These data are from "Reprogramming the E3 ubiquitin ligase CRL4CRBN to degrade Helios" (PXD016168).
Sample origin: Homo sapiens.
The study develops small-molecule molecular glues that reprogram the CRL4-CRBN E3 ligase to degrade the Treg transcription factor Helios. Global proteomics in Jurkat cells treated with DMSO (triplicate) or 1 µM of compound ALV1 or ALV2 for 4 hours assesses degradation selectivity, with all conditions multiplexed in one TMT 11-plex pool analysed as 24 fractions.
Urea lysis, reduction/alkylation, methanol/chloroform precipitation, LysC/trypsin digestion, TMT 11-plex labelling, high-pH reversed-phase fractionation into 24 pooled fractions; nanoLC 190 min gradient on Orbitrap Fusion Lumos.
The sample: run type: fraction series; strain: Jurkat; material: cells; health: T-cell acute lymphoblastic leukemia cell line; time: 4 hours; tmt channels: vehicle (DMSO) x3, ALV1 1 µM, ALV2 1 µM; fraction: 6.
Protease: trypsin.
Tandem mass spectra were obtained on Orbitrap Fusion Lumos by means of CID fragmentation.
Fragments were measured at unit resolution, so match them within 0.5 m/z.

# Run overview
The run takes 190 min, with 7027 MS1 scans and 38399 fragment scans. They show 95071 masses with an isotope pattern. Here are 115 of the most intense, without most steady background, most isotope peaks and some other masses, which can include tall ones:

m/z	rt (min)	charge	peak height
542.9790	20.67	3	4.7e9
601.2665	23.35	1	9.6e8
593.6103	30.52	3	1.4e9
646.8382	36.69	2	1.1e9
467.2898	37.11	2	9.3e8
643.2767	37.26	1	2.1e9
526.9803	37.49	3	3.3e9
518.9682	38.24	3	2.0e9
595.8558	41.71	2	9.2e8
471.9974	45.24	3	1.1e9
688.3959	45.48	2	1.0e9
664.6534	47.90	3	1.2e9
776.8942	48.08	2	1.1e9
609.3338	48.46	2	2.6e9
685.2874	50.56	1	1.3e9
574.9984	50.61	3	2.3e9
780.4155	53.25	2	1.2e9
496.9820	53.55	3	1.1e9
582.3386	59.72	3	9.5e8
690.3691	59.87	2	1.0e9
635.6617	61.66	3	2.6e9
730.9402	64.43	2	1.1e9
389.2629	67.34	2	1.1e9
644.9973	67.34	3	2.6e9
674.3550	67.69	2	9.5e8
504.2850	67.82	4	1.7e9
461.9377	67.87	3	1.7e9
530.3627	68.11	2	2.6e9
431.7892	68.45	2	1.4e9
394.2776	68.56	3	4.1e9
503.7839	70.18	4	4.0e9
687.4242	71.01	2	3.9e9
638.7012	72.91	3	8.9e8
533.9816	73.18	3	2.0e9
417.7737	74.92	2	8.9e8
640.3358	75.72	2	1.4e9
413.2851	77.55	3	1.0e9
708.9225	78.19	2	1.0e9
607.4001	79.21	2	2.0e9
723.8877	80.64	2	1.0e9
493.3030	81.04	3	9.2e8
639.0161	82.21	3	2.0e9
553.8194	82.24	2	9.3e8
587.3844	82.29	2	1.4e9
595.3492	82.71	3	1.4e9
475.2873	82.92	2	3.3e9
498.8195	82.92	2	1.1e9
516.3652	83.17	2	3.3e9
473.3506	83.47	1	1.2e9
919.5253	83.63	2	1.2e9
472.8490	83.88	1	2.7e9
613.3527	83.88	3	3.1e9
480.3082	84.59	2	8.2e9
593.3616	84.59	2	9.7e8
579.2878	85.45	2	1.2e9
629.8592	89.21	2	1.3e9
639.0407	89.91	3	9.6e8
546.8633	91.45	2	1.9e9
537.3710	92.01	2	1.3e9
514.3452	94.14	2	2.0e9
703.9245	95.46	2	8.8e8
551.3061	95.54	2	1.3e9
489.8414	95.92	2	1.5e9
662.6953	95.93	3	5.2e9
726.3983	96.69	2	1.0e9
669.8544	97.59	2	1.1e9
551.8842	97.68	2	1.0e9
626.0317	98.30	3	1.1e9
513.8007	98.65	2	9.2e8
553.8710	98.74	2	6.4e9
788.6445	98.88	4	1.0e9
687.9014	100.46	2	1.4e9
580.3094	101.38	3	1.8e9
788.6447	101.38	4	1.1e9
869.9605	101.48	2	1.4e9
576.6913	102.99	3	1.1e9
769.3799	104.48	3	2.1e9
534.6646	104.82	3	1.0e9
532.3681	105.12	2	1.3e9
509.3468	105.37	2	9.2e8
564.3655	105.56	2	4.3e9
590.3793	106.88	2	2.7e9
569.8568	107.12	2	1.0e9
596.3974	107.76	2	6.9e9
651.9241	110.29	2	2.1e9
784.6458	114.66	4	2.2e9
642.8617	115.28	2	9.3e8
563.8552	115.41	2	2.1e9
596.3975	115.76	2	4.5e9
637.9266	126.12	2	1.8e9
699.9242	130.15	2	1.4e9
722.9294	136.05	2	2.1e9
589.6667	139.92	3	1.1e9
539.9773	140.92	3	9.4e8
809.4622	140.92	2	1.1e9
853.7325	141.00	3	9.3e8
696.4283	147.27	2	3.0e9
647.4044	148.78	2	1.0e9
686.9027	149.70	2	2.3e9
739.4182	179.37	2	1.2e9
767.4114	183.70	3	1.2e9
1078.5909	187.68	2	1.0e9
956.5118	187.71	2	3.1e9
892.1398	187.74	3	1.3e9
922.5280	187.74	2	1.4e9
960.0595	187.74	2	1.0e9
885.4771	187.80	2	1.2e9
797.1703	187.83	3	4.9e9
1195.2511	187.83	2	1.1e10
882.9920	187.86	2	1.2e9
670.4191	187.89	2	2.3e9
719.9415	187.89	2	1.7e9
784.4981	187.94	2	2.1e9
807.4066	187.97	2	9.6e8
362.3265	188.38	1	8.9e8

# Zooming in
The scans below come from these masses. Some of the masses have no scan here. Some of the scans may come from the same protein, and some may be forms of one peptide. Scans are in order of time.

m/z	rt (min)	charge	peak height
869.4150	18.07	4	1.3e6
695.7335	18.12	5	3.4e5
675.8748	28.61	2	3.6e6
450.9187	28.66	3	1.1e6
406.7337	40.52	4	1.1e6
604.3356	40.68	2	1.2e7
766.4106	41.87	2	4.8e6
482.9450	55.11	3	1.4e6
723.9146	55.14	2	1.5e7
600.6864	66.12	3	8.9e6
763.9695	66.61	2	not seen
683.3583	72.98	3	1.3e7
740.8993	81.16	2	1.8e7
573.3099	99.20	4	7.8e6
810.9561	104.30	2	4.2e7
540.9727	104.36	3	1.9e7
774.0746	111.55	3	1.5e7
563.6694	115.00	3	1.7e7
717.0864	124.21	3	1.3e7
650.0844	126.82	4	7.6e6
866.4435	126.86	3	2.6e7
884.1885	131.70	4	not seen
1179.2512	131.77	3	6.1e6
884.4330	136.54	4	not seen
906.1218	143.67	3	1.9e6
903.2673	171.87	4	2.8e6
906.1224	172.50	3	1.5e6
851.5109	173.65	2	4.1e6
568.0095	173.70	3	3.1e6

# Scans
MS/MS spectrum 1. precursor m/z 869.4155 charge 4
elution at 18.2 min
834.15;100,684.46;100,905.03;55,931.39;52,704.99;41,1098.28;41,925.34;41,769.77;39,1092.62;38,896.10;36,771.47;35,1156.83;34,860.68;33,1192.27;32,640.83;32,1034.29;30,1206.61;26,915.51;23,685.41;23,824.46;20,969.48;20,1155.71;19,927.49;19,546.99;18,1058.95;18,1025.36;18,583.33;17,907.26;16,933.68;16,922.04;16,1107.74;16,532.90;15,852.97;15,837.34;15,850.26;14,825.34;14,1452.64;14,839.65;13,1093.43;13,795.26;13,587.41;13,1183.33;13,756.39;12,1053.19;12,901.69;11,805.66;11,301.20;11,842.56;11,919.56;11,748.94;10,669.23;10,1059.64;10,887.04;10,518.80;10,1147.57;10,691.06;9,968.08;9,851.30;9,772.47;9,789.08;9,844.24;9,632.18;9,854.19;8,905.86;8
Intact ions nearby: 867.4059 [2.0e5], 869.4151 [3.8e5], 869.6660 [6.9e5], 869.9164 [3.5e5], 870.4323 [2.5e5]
Likeliest peptide: (tmt)-APAASEGNHTDGAEEAAGSC(cam)AQAPSHSPPNK(tmt)
Conf.: almost certain
Runners-up: -
Source protein: Ubiquitin carboxyl-terminal hydrolase BAP1 (BAP1, Q92560)
Peak labels:
301.20	b1
532.90	b9^2
546.99	y8^2
583.33	b10^2
587.41	y3
640.83	b11^2
684.46	y4
685.41	y4 13C
704.99	b13^2
756.39	b6
769.77	b14^2
771.47	y5
772.47	y5 13C
805.66	y13^2
834.15	b15^2 or y14^2
850.26	y23^3
860.68	b16-H2O^2 or y15-H2O^2
905.03	y16^2 or b17^2
907.26	y25^3
927.49	b8
931.39	b27^3
933.68	b18^2
968.08	b19-H2O^2
969.48	y17^2
1034.29	y18^2
1058.95	y30^3
1092.62	y8
1093.43	y8 13C
1098.28	y20^2
1147.57	b10-H2O or b22-H2O^2
1155.71	y21^2
1156.83	b22^2
1192.27	b23^2

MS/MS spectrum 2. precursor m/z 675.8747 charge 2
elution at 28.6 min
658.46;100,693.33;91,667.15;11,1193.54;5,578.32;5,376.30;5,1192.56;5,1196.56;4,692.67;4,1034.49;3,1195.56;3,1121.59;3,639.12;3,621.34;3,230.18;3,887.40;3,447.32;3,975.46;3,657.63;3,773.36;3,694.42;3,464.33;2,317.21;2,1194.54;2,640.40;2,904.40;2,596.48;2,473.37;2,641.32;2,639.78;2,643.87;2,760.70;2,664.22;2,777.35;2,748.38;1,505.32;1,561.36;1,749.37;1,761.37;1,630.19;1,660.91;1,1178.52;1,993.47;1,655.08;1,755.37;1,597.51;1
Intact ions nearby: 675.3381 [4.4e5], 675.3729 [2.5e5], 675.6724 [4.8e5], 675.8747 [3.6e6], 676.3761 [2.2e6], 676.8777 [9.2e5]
Likeliest peptide: (tmt)-SFNDPNAK(tmt)
Conf.: almost certain
Runners-up: -
Source protein: Zinc finger RNA-binding protein (ZFR, Q96KR1)
Peak labels:
317.21	b1
376.30	y1
447.32	y2
464.33	b2
578.32	b3
640.40	y4-H2O
658.46	y4
667.15	precursor-H2O^2
693.33	b4
694.42	b4 13C
904.40	b6
975.46	b7
1034.49	y7

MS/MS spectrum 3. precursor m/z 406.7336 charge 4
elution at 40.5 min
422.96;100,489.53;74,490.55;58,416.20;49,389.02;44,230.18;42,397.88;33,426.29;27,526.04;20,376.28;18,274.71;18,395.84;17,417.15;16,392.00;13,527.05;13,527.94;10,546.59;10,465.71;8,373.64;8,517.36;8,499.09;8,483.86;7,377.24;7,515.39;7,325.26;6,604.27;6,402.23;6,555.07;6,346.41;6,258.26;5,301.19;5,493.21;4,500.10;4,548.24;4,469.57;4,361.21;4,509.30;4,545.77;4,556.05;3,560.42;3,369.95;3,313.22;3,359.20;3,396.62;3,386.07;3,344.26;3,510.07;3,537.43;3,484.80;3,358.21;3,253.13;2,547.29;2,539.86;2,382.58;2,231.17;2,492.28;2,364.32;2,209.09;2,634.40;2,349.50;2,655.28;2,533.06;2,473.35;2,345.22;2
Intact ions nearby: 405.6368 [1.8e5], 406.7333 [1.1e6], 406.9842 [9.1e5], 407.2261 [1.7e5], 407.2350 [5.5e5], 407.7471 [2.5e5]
Likeliest peptide: unassigned

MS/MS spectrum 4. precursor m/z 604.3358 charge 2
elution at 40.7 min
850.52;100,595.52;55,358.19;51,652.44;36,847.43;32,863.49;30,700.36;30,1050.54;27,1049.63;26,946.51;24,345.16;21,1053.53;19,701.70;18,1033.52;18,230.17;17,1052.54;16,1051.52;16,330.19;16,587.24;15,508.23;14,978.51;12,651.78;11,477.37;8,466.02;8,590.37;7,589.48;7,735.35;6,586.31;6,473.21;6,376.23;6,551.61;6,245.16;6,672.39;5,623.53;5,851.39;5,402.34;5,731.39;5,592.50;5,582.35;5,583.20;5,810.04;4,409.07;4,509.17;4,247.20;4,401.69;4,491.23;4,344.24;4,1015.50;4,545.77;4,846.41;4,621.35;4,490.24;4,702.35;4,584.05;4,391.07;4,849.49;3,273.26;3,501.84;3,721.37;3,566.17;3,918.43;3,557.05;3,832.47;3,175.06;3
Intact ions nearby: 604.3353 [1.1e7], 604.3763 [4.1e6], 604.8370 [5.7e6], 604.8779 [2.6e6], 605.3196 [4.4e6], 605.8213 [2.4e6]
Likeliest peptide: (tmt)-DQNIFVSR
Conf.: almost certain
Runners-up: -
Source protein: RNA-binding protein 28 (RBM28, Q9NW13)
Peak labels:
175.06	y1
245.16	y2-NH3
344.24	y3-NH3
345.16	b1
473.21	b2
490.24	y4-H2O
491.23	y4-NH3
508.23	y4
509.17	y4 13C
587.24	b3
595.52	precursor-H2O^2
621.35	y5
672.39	a4
700.36	b4
735.35	y6
846.41	y7-NH3
847.43	b5
863.49	y7
946.51	b6
1015.50	b7-H2O
1033.52	b7

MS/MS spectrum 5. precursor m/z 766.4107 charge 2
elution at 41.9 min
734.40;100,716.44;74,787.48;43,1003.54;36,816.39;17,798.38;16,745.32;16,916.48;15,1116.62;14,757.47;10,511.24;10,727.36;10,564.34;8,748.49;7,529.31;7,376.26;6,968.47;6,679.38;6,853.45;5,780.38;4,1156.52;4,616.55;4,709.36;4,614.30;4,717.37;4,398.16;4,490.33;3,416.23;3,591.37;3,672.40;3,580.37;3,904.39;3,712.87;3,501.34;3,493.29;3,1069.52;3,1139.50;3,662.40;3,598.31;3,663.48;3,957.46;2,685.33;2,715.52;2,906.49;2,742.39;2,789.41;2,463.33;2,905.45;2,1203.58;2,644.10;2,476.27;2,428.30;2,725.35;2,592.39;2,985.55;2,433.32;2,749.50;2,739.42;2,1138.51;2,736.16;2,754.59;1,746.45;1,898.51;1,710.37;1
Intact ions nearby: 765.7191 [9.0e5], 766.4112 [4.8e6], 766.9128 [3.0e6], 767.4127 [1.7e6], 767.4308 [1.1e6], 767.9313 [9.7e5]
Likeliest peptide: TSGGLLSEAPNEK(tmt)
Conf.: almost certain
Runners-up: -
Source protein: Ribosome biogenesis protein NOP53 (NOP53, Q9NZM5)
Peak labels:
376.26	y1
398.16	b5-H2O
416.23	b5
501.34	a6
511.24	b6-H2O
529.31	b6
598.31	b7-H2O
672.40	y11^2
716.44	y4
727.36	b8-H2O
745.32	b8
746.45	b8 13C
757.47	precursor-H2O^2
787.48	y5
798.38	b9-H2O
816.39	b9
898.51	y6-H2O
916.48	y6
985.55	y7-H2O
1003.54	y7
1116.62	y8
1138.51	b12-H2O
1139.50	b12-NH3
1156.52	b12

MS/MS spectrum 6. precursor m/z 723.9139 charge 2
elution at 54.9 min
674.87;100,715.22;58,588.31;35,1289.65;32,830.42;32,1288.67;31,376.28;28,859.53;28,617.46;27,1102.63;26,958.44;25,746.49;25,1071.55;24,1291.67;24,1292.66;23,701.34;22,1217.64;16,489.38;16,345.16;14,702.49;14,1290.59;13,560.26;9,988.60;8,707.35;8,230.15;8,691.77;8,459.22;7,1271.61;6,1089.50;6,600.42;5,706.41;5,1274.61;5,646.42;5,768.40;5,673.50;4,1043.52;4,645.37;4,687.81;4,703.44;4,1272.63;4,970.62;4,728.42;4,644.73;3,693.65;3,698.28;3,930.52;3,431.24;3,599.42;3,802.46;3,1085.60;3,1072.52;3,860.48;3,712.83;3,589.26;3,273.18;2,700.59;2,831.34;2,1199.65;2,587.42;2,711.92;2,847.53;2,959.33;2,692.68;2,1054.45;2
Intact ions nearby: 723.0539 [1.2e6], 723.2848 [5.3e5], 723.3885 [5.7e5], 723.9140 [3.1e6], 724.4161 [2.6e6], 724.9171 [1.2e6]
Likeliest peptide: (tmt)-DNEIEQLK(tmt)
Conf.: almost certain
Runners-up: -
Source protein: Kinesin-like protein KIF20B (KIF20B, Q96Q89)
Peak labels:
345.16	b1
376.28	y1
431.24	a2
459.22	b2
489.38	y2
560.26	a3
588.31	b3
589.26	b3 13C
599.42	y3-H2O
600.42	y3-NH3
617.46	y3
701.34	b4
715.22	precursor-H2O^2
728.42	y4-H2O
746.49	y4
802.46	a5
830.42	b5
831.34	b5 13C
859.53	y5
860.48	y5 13C
930.52	a6
958.44	b6
959.33	b6 13C
970.62	y6-H2O
988.60	y6
1043.52	a7
1054.45	b7-NH3
1071.55	b7
1072.52	b7 13C
1085.60	y7-NH3
1102.63	y7

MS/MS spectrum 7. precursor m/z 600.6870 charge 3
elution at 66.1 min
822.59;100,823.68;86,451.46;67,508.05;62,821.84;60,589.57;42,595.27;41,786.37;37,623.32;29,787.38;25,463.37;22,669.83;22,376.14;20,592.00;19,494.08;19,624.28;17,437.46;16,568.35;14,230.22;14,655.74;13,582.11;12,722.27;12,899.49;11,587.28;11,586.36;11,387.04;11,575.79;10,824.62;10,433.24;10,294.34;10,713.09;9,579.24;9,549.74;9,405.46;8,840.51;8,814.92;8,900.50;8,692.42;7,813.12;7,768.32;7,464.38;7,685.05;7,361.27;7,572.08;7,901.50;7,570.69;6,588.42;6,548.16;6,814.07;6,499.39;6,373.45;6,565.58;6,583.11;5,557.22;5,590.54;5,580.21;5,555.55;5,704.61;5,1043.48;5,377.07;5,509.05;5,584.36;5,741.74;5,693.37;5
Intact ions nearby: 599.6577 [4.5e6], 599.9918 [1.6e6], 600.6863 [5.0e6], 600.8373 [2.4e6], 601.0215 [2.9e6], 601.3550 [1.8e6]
Likeliest peptide: (tmt)-K(tmt)WQIYC(cam)SK(tmt)
Conf.: almost certain
Runners-up: -
Source protein: Disheveled-associated activator of morphogenesis 1 (DAAM1, Q9Y4D1) (or a close relative)
Peak labels:
294.34	b1^2
376.14	y1
377.07	y1 13C
451.46	b3^2
463.37	y2
464.38	y2 13C
508.05	b4^2
587.28	b1
589.57	b5^2
623.32	y3
669.83	b6^2
713.09	b7^2
768.32	y4-H2O
786.37	y4
899.49	y5
900.50	y5 13C

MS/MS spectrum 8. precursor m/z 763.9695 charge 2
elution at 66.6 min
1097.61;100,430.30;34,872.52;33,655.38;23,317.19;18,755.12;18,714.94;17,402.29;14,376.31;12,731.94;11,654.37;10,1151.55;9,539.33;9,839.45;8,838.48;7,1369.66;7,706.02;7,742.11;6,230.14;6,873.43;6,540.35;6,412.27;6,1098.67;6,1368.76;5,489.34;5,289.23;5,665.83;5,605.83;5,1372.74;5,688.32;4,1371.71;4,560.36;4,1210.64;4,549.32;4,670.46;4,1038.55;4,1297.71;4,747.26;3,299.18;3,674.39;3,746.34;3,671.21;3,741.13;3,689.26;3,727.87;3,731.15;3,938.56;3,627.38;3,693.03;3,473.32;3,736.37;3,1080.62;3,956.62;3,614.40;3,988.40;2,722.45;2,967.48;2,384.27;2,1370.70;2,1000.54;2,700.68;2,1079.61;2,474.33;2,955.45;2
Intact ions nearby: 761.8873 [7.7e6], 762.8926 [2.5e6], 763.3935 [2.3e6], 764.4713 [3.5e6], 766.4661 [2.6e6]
Likeliest peptide: (tmt)-SIPQPTNALK(tmt)
Conf.: almost certain
Runners-up: -
Source protein: Disheveled-associated activator of morphogenesis 1 (DAAM1, Q9Y4D1)
Peak labels:
289.23	a1
317.19	b1
376.31	y1
402.29	a2
412.27	b2-H2O
430.30	b2
489.34	y2
549.32	y8^2
560.36	y3
605.83	y9^2
627.38	a4
655.38	b4
674.39	y4
755.12	precursor-H2O^2
872.52	y6
873.43	y6 13C
967.48	b7
1000.54	y7
1038.55	b8
1079.61	y8-H2O
1080.62	y8-NH3
1097.61	y8
1098.67	y8 13C
1151.55	b9
1210.64	y9

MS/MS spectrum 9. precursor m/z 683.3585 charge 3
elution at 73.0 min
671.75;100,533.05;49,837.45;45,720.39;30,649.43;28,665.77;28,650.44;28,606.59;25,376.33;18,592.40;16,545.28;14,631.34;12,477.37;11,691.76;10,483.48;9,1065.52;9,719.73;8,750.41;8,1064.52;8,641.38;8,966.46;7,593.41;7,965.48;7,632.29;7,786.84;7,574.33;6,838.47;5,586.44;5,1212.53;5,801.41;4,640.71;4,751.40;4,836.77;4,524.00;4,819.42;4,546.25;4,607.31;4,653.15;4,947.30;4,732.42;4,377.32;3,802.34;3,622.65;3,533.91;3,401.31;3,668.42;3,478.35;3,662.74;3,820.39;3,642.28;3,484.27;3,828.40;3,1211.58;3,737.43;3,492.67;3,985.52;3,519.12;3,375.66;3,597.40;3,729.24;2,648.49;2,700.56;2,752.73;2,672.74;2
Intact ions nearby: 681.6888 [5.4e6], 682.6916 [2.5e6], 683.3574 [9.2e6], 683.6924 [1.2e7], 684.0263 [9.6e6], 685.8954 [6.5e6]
Likeliest peptide: (tmt)-GEEPPPEVFSTGDTK(tmt)
Conf.: almost certain
Runners-up: -
Source protein: AT-rich interactive domain-containing protein 1B (ARID1B, Q8NFD5)
Peak labels:
376.33	y1
377.32	y1 13C
477.37	y2
478.35	y2 13C
483.48	b7^2
533.05	b8^2
545.28	b3
546.25	b3 13C
574.33	y3-H2O
592.40	y3
593.41	y3 13C
606.59	b9^2 or y9^2
631.34	y4-H2O
632.29	y4-H2O 13C
649.43	y4
719.73	b12-H2O^2
732.42	y5-H2O
750.41	y5
751.40	y5 13C
837.45	y6
838.47	y6 13C
965.48	b7
1064.52	b8
1211.58	b9

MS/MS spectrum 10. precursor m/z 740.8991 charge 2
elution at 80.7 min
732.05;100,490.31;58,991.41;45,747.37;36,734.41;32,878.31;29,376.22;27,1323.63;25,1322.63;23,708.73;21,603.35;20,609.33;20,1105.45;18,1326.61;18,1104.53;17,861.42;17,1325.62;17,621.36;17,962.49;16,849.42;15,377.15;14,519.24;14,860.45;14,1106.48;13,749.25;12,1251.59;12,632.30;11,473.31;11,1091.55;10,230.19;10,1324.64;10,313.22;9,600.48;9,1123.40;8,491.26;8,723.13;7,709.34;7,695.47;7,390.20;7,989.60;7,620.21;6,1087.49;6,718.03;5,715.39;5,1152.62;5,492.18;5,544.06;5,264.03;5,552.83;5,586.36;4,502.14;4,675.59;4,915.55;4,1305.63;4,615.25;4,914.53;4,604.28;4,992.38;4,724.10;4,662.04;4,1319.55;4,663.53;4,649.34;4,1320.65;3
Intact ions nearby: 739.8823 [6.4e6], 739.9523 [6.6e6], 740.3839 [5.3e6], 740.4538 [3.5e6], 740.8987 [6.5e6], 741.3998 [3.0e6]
Likeliest peptide: (tmt)-C(cam)ELDIMNK(tmt)
Conf.: almost certain
Runners-up: -
Source protein: Protein cereblon (CRBN, Q96SW2)
Peak labels:
376.22	y1
390.20	b1
490.31	y2
502.14	b2-NH3
519.24	b2
603.35	y3-H2O
615.25	b3-NH3
621.36	y3
632.30	b3
732.05	precursor-H2O^2
734.41	y4
747.37	b4
849.42	y5
860.45	b5
962.49	y6
991.41	b6
992.38	b6 13C
1087.49	b7-H2O
1091.55	y7
1105.45	b7
1106.48	b7 13C

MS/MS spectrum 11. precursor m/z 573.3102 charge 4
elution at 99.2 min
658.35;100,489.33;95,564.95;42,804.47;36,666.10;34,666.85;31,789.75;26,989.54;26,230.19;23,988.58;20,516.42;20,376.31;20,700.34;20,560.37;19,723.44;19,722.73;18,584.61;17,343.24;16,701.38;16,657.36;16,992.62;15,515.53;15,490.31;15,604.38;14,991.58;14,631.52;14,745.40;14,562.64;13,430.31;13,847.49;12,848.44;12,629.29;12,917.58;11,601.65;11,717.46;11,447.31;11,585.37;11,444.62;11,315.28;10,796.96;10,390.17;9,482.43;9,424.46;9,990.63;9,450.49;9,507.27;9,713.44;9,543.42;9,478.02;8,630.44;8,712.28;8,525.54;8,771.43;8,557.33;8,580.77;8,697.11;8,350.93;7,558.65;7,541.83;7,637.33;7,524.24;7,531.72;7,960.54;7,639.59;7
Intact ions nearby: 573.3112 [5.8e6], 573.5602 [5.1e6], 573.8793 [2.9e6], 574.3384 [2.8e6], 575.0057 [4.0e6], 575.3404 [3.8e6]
Likeliest peptide: (tmt)-ATLNAFLYHMGQHSNK(tmt)
Conf.: almost certain
Runners-up: -
Source protein: ATPase family AAA domain-containing protein 3B (ATAD3B, Q5T9A4)
Peak labels:
376.31	y1
390.17	y8^3
450.49	y6^2
560.37	y3-NH3
562.64	b8^2
584.61	y8^2
629.29	b4
666.10	y9^2
700.34	b5
722.73	y10^2
847.49	b6
960.54	b7

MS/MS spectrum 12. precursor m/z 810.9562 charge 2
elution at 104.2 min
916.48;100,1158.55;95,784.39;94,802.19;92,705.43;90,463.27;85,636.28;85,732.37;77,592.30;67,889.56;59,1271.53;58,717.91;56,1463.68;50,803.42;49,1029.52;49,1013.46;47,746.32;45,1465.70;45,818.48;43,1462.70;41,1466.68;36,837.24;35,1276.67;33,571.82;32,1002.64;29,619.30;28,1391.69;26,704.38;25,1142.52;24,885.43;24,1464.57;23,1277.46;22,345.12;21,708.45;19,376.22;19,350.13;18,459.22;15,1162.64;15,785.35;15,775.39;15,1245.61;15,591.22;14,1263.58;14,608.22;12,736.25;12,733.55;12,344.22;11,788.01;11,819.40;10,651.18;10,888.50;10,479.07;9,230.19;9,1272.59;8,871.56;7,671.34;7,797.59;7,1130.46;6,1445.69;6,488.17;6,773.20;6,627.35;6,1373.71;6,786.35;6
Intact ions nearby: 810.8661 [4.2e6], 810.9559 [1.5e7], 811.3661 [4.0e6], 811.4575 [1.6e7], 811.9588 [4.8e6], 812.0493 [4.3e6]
Likeliest peptide: (tmt)-DNC(cam)LAILESK(tmt)
Conf.: almost certain
Runners-up: -
Source protein: Small kinetochore-associated protein (KNSTRN, Q9Y448)
Peak labels:
345.12	b1
376.22	y1
459.22	b2
463.27	y2
591.22	a3
592.30	y3
619.30	b3
704.38	a4
705.43	y4
732.37	b4
733.55	b4 13C
775.39	a5
802.19	precursor-H2O^2
818.48	y5
819.40	y5 13C
871.56	y6-H2O
888.50	a6
889.56	y6
916.48	b6
1002.64	y7
1029.52	b7
1130.46	a8
1158.55	b8
1162.64	y8
1245.61	b9
1276.67	y9

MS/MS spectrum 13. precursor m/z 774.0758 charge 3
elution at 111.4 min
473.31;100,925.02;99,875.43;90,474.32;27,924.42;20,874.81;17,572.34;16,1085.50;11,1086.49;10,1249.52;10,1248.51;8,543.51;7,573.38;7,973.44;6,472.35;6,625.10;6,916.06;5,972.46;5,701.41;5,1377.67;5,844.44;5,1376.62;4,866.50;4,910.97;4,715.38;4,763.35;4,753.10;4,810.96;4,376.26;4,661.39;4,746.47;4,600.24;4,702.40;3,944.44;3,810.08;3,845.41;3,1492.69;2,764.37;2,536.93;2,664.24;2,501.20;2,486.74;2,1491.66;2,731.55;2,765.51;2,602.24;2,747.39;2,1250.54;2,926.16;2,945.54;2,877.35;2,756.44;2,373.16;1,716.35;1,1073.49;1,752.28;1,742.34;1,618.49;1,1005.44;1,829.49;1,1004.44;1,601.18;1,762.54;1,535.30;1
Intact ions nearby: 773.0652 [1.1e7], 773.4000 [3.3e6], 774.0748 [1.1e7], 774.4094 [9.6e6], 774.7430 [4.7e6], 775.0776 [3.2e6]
Likeliest peptide: (tmt)-NEELEQLYQDQEVPK(tmt)
Conf.: almost certain
Runners-up: -
Source protein: Pyridoxine-5'-phosphate oxidase (PNPO, Q9NVS9)
Peak labels:
376.26	y1
473.31	y2
474.32	y2 13C
536.93	y7^2
543.51	b7^2
572.34	y3
573.38	y3 13C
602.24	b3
701.41	y4
702.40	y4 13C
715.38	b4
716.35	b4 13C
746.47	b10^2
829.49	y5
844.44	b5
845.41	b5 13C
874.81	b12^2
924.42	y13^2 or b13^2
972.46	b6
1085.50	b7
1248.51	b8
1376.62	b9
1377.67	b9 13C
1491.66	b10

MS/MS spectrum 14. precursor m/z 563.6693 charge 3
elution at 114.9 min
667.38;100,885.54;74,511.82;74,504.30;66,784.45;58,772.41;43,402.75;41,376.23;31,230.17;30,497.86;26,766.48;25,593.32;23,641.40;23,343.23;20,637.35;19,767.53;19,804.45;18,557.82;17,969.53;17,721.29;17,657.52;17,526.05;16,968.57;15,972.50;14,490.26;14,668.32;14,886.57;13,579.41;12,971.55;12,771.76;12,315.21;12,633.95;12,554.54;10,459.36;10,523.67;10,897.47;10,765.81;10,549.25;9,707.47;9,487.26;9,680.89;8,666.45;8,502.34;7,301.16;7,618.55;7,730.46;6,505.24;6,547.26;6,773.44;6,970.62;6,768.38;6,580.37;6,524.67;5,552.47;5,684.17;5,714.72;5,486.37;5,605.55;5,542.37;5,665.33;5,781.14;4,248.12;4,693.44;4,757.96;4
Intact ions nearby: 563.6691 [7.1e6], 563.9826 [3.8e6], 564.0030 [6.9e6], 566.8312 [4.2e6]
Likeliest peptide: (tmt)-VLQAMLHYQK(tmt)
Conf.: almost certain
Runners-up: -
Source protein: Disheveled-associated activator of morphogenesis 1 (DAAM1, Q9Y4D1)
Peak labels:
376.23	y1
402.75	y4^2
459.36	y5^2
486.37	y2-H2O
487.26	y2-NH3
504.30	y2
505.24	y2 13C
511.82	b7^2
542.37	a3
557.82	precursor-H2O^3
593.32	b8^2
641.40	b4
657.52	b9^2
667.38	y3
668.32	y3 13C
680.89	y9^2
772.41	b5
773.44	b5 13C
804.45	y4
885.54	b6
886.57	b6 13C

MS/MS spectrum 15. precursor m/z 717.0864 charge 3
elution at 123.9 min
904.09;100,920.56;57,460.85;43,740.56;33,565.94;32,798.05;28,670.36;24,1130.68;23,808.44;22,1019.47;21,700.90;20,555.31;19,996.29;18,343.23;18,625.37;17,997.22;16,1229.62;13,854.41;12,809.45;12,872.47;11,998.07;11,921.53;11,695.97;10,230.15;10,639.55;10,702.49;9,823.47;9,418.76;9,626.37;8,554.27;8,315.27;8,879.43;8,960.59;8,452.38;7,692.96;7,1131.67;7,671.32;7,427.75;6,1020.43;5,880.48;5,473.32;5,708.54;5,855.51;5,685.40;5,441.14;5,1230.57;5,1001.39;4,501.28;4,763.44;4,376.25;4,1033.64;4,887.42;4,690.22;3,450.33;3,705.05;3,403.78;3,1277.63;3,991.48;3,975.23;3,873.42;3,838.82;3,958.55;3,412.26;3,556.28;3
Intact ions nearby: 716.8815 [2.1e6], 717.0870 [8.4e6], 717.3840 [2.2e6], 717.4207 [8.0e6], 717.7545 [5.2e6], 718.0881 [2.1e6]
Likeliest peptide: (tmt)-LPDDTTFPLPPPRPK(tmt)
Conf.: almost certain
Runners-up: -
Source protein: ADP-ribosylation factor-binding protein GGA1 (GGA1, Q9UJY5)
Peak labels:
343.23	b1
376.25	y1
460.85	y6^2
473.32	y2
501.28	b7-H2O^2
555.31	b3
556.28	b3 13C
565.94	y8^2
639.55	y9^2
670.36	b4
671.32	b4 13C
708.54	y4-H2O
740.56	y11^2
798.05	y12^2
823.47	y5
854.41	b6-H2O
872.47	b6
873.42	b6 13C
887.42	b14^2
904.09	y14^2
920.56	y6
921.53	y6 13C
1019.47	b7
1020.43	b7 13C
1033.64	y7
1130.68	y8
1131.67	y8 13C
1229.62	b9
1230.57	b9 13C
1277.63	y9

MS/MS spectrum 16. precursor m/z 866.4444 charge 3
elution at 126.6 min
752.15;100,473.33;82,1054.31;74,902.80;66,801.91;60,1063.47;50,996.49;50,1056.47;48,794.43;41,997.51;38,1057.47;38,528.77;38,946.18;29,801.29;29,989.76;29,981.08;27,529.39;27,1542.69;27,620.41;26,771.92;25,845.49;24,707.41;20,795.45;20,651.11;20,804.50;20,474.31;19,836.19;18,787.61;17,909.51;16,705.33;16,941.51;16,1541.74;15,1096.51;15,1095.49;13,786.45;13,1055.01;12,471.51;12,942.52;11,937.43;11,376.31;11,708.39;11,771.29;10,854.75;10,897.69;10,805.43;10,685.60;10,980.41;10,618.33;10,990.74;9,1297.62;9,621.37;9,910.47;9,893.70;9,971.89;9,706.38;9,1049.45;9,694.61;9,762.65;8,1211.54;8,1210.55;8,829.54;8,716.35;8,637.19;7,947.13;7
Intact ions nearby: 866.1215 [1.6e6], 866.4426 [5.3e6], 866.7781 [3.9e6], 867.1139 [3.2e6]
Likeliest peptide: (tmt)-SSTISVHDPFSDVSDSSFPK(tmt)
Conf.: almost certain
Runners-up: -
Source protein: AT-rich interactive domain-containing protein 1B (ARID1B, Q8NFD5)
Peak labels:
376.31	y1
471.51	b7^2
473.33	y2
474.31	y2 13C
528.77	b8^2
618.33	b4
620.41	y3
621.37	y3 13C
651.11	b10^2
694.61	b11^2
705.33	b5
706.38	b5 13C
707.41	y4
708.39	y4 13C
752.15	b12^2
771.29	y12^2
786.45	b6-H2O
794.43	y5
795.45	y5 13C
801.29	b13^2
804.50	b6
805.43	b6 13C
897.69	y14^2
902.80	b15^2
909.51	y6
910.47	y6 13C
941.51	b7
942.52	b7 13C
946.18	b16^2
980.41	b17-H2O^2
989.76	b17^2
996.49	y7
997.51	y7 13C
1056.47	b8
1057.47	b8 13C
1063.47	b18^2
1095.49	y8
1210.55	y9
1297.62	y10
1541.74	y12

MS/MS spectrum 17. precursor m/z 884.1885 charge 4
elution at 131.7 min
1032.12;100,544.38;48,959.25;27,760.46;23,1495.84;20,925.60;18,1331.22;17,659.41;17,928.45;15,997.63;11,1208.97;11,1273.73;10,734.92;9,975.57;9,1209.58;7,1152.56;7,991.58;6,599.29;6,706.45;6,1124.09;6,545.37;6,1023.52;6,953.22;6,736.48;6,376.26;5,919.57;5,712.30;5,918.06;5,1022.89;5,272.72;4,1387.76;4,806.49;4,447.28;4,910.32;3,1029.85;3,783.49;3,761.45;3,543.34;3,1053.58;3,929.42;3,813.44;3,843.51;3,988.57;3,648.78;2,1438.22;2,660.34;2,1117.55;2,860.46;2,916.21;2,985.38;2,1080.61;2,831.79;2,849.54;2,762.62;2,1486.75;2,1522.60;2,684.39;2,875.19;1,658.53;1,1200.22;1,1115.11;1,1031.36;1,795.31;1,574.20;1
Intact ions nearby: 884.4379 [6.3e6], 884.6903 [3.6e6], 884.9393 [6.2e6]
Likeliest peptide: (tmt)-ELASVNGHSGDDGPPGDDLPSGIEDITDPAK(tmt)
Conf.: almost certain
Runners-up: -
Source protein: Pre-mRNA-processing factor 39 (PRPF39, Q86UA1)
Peak labels:
376.26	y1
447.28	y2
543.34	b3
544.38	y3
545.37	y3 13C
648.78	b11^2
659.41	y4
660.34	y4 13C
706.45	b12^2
734.92	b13^2
736.48	y12^2
760.46	y5
761.45	y5 13C
783.49	b14^2
843.51	b6
860.46	b16^2
918.06	b17^2
975.57	b18^2
988.57	y7
1032.12	b19^2
1117.55	y8
1124.09	b21^2
1152.56	b22^2
1208.97	b23^2
1273.73	b24^2
1331.22	b25^2
1387.76	b26^2
1438.22	b27^2
1495.84	b28^2

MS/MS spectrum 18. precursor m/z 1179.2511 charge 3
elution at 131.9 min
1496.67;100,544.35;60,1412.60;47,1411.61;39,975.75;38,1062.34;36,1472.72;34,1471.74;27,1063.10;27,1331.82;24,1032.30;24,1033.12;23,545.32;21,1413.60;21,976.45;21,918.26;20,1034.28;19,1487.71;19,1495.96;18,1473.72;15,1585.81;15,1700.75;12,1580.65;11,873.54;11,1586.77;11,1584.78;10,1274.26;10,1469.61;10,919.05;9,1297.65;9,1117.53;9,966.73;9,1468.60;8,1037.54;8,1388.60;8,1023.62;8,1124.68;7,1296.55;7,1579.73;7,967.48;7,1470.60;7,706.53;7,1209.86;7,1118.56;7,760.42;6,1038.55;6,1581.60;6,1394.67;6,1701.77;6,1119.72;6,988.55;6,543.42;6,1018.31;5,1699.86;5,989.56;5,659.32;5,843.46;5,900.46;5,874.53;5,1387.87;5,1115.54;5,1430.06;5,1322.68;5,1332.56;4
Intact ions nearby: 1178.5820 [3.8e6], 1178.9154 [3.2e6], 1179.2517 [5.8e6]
Likeliest peptide: (tmt)-ELASVNGHSGDDGPPGDDLPSGIEDITDPAK(tmt) picked at isotope +2
Conf.: highly likely
Runners-up: (tmt)-ELASVN(deam)GHSGDDGPPGDDLPSGIEDITDPAK(tmt) picked at isotope +1 (less likely)
Deamidation and a 13C precursor both add about 1 Da.
Source protein: Pre-mRNA-processing factor 39 (PRPF39, Q86UA1)
Peak labels under the best match:
543.42	b3
544.35	y3
545.32	y3 13C
659.32	y4
706.53	b12^2
760.42	y5
843.46	b6
873.54	y6
874.53	y6 13C
900.46	b7
918.26	b17^2
975.75	b18^2
976.45	y17-NH3^2 or y17-H2O^2
988.55	y7
1032.30	b19^2
1037.54	b8
1038.55	b8 13C
1062.34	y19^2
1117.53	y8
1118.56	y8 13C
1124.68	b9
1296.55	b11
1387.87	b26^2
1411.61	b12
1468.60	b13
1471.74	y12
1495.96	b28^2
1496.67	y28^2
1584.78	y13
1699.86	y14

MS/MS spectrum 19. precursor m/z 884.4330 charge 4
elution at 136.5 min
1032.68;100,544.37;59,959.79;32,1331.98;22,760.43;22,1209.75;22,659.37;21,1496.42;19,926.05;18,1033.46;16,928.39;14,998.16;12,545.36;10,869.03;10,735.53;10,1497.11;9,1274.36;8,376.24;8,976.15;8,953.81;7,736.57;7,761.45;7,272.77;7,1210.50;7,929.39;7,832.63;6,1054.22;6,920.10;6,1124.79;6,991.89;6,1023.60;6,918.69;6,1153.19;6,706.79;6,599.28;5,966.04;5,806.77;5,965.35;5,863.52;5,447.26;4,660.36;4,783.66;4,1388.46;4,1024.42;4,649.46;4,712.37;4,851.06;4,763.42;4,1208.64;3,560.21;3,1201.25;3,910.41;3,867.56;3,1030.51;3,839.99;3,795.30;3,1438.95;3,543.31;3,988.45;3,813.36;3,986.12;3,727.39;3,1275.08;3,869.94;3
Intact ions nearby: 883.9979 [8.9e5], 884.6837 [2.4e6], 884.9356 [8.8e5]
Compared with scan 17, this peptide measures about 0.98 Da heavier. Shared peaks include scan 17's b3, b12^2, y1, y2, y3, y4, y5 and y7.
Likeliest peptide: (tmt)-ELASVN(deam)GHSGDDGPPGDDLPSGIEDITDPAK(tmt)
Conf.: more likely than not
Runners-up: -
Source protein: Pre-mRNA-processing factor 39 (PRPF39, Q86UA1), if the peptide is right
Peak labels:
376.24	y1
447.26	y2
543.31	b3
544.37	y3
545.36	y3 13C
649.46	b11^2
659.37	y4
660.36	y4 13C
706.79	b12^2
735.53	b13^2
760.43	y5
761.45	y5 13C
832.63	b15^2
918.69	b17^2
976.15	b18^2 or y17-H2O^2
988.45	y7
998.16	y28^3
1032.68	b19^2
1124.79	b21^2
1153.19	b22^2
1209.75	b23^2
1274.36	b24^2
1331.98	b25^2
1438.95	b27^2
1496.42	b28^2
1497.11	y28^2

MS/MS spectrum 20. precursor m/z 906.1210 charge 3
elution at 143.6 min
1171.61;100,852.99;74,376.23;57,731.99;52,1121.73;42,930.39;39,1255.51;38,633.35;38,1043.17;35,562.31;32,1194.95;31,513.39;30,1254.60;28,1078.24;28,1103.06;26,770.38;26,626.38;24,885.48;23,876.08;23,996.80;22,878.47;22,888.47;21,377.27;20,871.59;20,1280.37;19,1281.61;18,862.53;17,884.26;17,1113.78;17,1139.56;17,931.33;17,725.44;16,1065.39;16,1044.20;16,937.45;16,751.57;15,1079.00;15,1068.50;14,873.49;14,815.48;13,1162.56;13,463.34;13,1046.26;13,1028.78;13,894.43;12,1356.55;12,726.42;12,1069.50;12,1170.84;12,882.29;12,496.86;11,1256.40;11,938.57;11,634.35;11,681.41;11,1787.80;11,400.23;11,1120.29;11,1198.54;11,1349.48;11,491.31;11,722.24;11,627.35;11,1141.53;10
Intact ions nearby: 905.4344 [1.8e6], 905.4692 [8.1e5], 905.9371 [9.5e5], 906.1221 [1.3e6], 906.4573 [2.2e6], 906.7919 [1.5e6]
Likeliest peptide: (tmt)-VAILVDD(-h2o)MADTC(cam)GTIC(cam)HAADK(tmt)
Conf.: more likely than not
Runners-up: (tmt)-VAILVD(-h2o)DMADTC(cam)GTIC(cam)HAADK(tmt) (less likely)
The peaks do not settle the modification site.
Source protein: Ribose-phosphate pyrophosphokinase 2 (PRPS2, P11908) (or a close relative)
Peak labels under the best match:
376.23	y1
377.27	y1 13C
400.23	b2
491.31	y2
513.39	b3
562.31	y3
626.38	b4
627.35	b4 13C
633.35	y4
634.35	y4 13C
681.41	y10^2
725.44	b5
731.99	y11^2
770.38	y5
894.43	b15^2
930.39	y6
931.33	y6 13C
937.45	b7
938.57	b7 13C
996.80	y16^2
1046.26	y17^2
1068.50	b8
1069.50	b8 13C
1078.24	b18^2
1113.78	b19^2
1139.56	b9
1194.95	y20^2
1254.60	b10

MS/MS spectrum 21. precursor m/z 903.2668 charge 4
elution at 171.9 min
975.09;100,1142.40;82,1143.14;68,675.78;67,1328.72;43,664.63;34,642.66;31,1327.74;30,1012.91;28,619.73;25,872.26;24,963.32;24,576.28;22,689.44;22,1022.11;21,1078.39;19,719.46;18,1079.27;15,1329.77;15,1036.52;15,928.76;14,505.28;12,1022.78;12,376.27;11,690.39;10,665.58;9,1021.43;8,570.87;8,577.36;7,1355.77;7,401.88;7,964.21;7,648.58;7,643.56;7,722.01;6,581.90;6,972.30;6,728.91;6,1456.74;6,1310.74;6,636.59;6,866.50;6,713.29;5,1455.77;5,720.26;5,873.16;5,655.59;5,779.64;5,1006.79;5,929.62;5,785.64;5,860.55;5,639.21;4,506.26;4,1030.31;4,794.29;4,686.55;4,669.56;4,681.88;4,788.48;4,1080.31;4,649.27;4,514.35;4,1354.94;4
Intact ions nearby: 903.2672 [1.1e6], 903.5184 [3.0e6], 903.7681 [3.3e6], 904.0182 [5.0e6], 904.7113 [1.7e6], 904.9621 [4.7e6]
Likeliest peptide: (tmt)-GTGK(tmt)PGALSGSADGQLSVLQPNTINVLAEK(tmt)
Conf.: almost certain
Runners-up: -
Source protein: Ubiquitin carboxyl-terminal hydrolase BAP1 (BAP1, Q92560)
Peak labels:
376.27	y1
401.88	b4^2
505.28	y2
506.26	y2 13C
514.35	b7^2
570.87	b8^2
576.28	y3
577.36	y3 13C
642.66	b10^2
664.63	y10^2
686.55	b11^2
689.44	y4
690.39	y4 13C
722.01	b12^2
788.48	y5
872.26	b15^2
928.76	b16^2
963.32	b17-H2O^2 or b17-NH3^2
1078.39	b19^2
1142.40	b20^2
1310.74	y10-NH3
1327.74	y10
1354.94	b24^2
1455.77	y11
1456.74	y11 13C

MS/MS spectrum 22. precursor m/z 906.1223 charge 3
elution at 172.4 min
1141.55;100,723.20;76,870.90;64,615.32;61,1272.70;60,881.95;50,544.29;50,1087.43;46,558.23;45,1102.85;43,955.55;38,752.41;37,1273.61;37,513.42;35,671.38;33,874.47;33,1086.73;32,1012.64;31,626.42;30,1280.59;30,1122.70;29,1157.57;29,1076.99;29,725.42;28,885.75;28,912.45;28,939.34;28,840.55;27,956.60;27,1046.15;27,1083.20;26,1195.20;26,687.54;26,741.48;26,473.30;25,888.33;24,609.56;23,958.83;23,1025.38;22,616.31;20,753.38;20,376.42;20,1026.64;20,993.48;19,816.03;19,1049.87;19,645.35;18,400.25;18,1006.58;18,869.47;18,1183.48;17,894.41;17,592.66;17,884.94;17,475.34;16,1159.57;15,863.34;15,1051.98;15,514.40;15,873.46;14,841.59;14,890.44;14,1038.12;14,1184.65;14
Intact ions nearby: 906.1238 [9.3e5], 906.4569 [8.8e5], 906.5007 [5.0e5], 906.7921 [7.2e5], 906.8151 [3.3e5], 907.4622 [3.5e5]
Likeliest peptide: (tmt)-VAILVDDMADTC(cam)GTIC(cam)HAAD(-h2o)K(tmt)
Conf.: highly likely
Runners-up: -
Source protein: Ribose-phosphate pyrophosphokinase 2 (PRPS2, P11908) (or a close relative)
Peak labels:
400.25	b2
473.30	y2
513.42	b3 or y7^2
544.29	y3
615.32	y4
616.31	y4 13C
626.42	b4
687.54	b11^2
723.20	y11^2
725.42	b5
752.41	y5
753.38	y5 13C
816.03	y13^2
840.55	b6
841.59	b6 13C
912.45	y6
939.34	y15^2
955.55	b7
956.60	b7 13C
1025.38	y7
1046.15	y17^2
1051.98	b17^2
1087.43	b18^2
1102.85	y18^2
1122.70	b19^2
1157.57	b9
1183.48	y9
1184.65	y9 13C
1272.70	b10
1273.61	b10 13C

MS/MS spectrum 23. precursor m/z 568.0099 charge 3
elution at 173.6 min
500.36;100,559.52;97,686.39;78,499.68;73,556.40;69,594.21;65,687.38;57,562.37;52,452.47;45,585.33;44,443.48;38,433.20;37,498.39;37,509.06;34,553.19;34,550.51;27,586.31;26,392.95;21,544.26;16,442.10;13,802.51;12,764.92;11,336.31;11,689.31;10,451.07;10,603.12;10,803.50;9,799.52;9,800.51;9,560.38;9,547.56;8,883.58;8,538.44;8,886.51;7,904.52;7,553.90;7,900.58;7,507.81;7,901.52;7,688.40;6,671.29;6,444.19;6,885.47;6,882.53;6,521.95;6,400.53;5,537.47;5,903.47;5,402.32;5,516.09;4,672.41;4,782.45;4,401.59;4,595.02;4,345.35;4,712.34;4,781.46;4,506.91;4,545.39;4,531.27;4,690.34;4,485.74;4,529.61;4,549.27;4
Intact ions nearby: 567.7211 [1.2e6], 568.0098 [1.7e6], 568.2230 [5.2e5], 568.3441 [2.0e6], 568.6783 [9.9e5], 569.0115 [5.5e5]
Likeliest peptide: (tmt)-MQVTITLTSPIIR
Conf.: almost certain
Runners-up: -
Source protein: Zinc finger RNA-binding protein (ZFR, Q96KR1)
Peak labels:
443.48	b6-H2O^2
451.07	y8^2
452.47	b6^2
498.39	y4
509.06	b7^2
550.51	b8-H2O^2
559.52	b8^2
562.37	precursor-H2O^3
585.33	y5
603.12	b9^2
686.39	y6
689.31	b4
690.34	b4 13C
764.92	b12^2
799.52	y7
802.51	b5
900.58	y8
903.47	b6

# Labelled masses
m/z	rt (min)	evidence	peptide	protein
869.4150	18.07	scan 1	(tmt)-APAASEGNHTDGAEEAAGSC(cam)AQAPSHSPPNK(tmt)	BAP1
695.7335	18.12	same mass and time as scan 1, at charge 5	(tmt)-APAASEGNHTDGAEEAAGSC(cam)AQAPSHSPPNK(tmt)	BAP1
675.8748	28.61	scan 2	(tmt)-SFNDPNAK(tmt)	ZFR
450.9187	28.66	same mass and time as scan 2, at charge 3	(tmt)-SFNDPNAK(tmt)	ZFR
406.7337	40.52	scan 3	no label	-
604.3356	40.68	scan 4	(tmt)-DQNIFVSR	RBM28
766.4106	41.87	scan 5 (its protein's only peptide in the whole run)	TSGGLLSEAPNEK(tmt)	NOP53 (rests on one peptide)
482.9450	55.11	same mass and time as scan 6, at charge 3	(tmt)-DNEIEQLK(tmt)	KIF20B
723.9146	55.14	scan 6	(tmt)-DNEIEQLK(tmt)	KIF20B
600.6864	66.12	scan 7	(tmt)-K(tmt)WQIYC(cam)SK(tmt)	DAAM1 (or a close relative)
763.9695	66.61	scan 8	(tmt)-SIPQPTNALK(tmt)	DAAM1
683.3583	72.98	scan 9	(tmt)-GEEPPPEVFSTGDTK(tmt)	ARID1B
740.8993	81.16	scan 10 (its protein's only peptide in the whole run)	(tmt)-C(cam)ELDIMNK(tmt)	CRBN (rests on one peptide)
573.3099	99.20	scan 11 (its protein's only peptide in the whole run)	(tmt)-ATLNAFLYHMGQHSNK(tmt)	ATAD3B (rests on one peptide)
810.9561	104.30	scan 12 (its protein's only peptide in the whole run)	(tmt)-DNC(cam)LAILESK(tmt)	KNSTRN (rests on one peptide)
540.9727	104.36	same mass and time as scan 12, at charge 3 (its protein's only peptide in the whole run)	(tmt)-DNC(cam)LAILESK(tmt)	KNSTRN (rests on one peptide)
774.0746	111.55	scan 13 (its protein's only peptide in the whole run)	(tmt)-NEELEQLYQDQEVPK(tmt)	PNPO (rests on one peptide)
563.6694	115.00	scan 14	(tmt)-VLQAMLHYQK(tmt)	DAAM1
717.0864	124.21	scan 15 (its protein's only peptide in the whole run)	(tmt)-LPDDTTFPLPPPRPK(tmt)	GGA1 (rests on one peptide)
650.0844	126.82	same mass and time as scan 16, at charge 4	(tmt)-SSTISVHDPFSDVSDSSFPK(tmt)	ARID1B
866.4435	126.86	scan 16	(tmt)-SSTISVHDPFSDVSDSSFPK(tmt)	ARID1B
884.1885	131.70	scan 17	(tmt)-ELASVNGHSGDDGPPGDDLPSGIEDITDPAK(tmt)	PRPF39
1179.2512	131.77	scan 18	(tmt)-ELASVNGHSGDDGPPGDDLPSGIEDITDPAK(tmt) picked at isotope +2	PRPF39
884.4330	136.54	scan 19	(tmt)-ELASVN(deam)GHSGDDGPPGDDLPSGIEDITDPAK(tmt) (uncertain)	PRPF39, if the peptide is right
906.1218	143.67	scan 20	(tmt)-VAILVDD(-h2o)MADTC(cam)GTIC(cam)HAADK(tmt) (site uncertain)	PRPS2 (or a close relative)
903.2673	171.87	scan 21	(tmt)-GTGK(tmt)PGALSGSADGQLSVLQPNTINVLAEK(tmt)	BAP1
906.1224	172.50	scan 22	(tmt)-VAILVDDMADTC(cam)GTIC(cam)HAAD(-h2o)K(tmt)	PRPS2 (or a close relative)
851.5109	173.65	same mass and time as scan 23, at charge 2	(tmt)-MQVTITLTSPIIR	ZFR
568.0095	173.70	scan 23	(tmt)-MQVTITLTSPIIR	ZFR

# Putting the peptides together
- Scans 1 and 21: 2 peptides of Ubiquitin carboxyl-terminal hydrolase BAP1 (BAP1, Q92560). These scans cover residues 301-331 and 422-451 of its 729 residues.
- Scans 2 and 23: 2 peptides of Zinc finger RNA-binding protein (ZFR, Q96KR1). These scans cover residues 590-597 and 861-873 of its 1074 residues.
- Scans 7, 8 and 14: 3 peptides of Disheveled-associated activator of morphogenesis 1 (DAAM1, Q9Y4D1). These scans cover residues 82-89, 240-249 and 602-611 of its 1078 residues. 1 of the peptides could also come from a close relative.
- Scans 9 and 16: 2 peptides of AT-rich interactive domain-containing protein 1B (ARID1B, Q8NFD5). These scans cover residues 1229-1243 and 1301-1320 of its 2319 residues.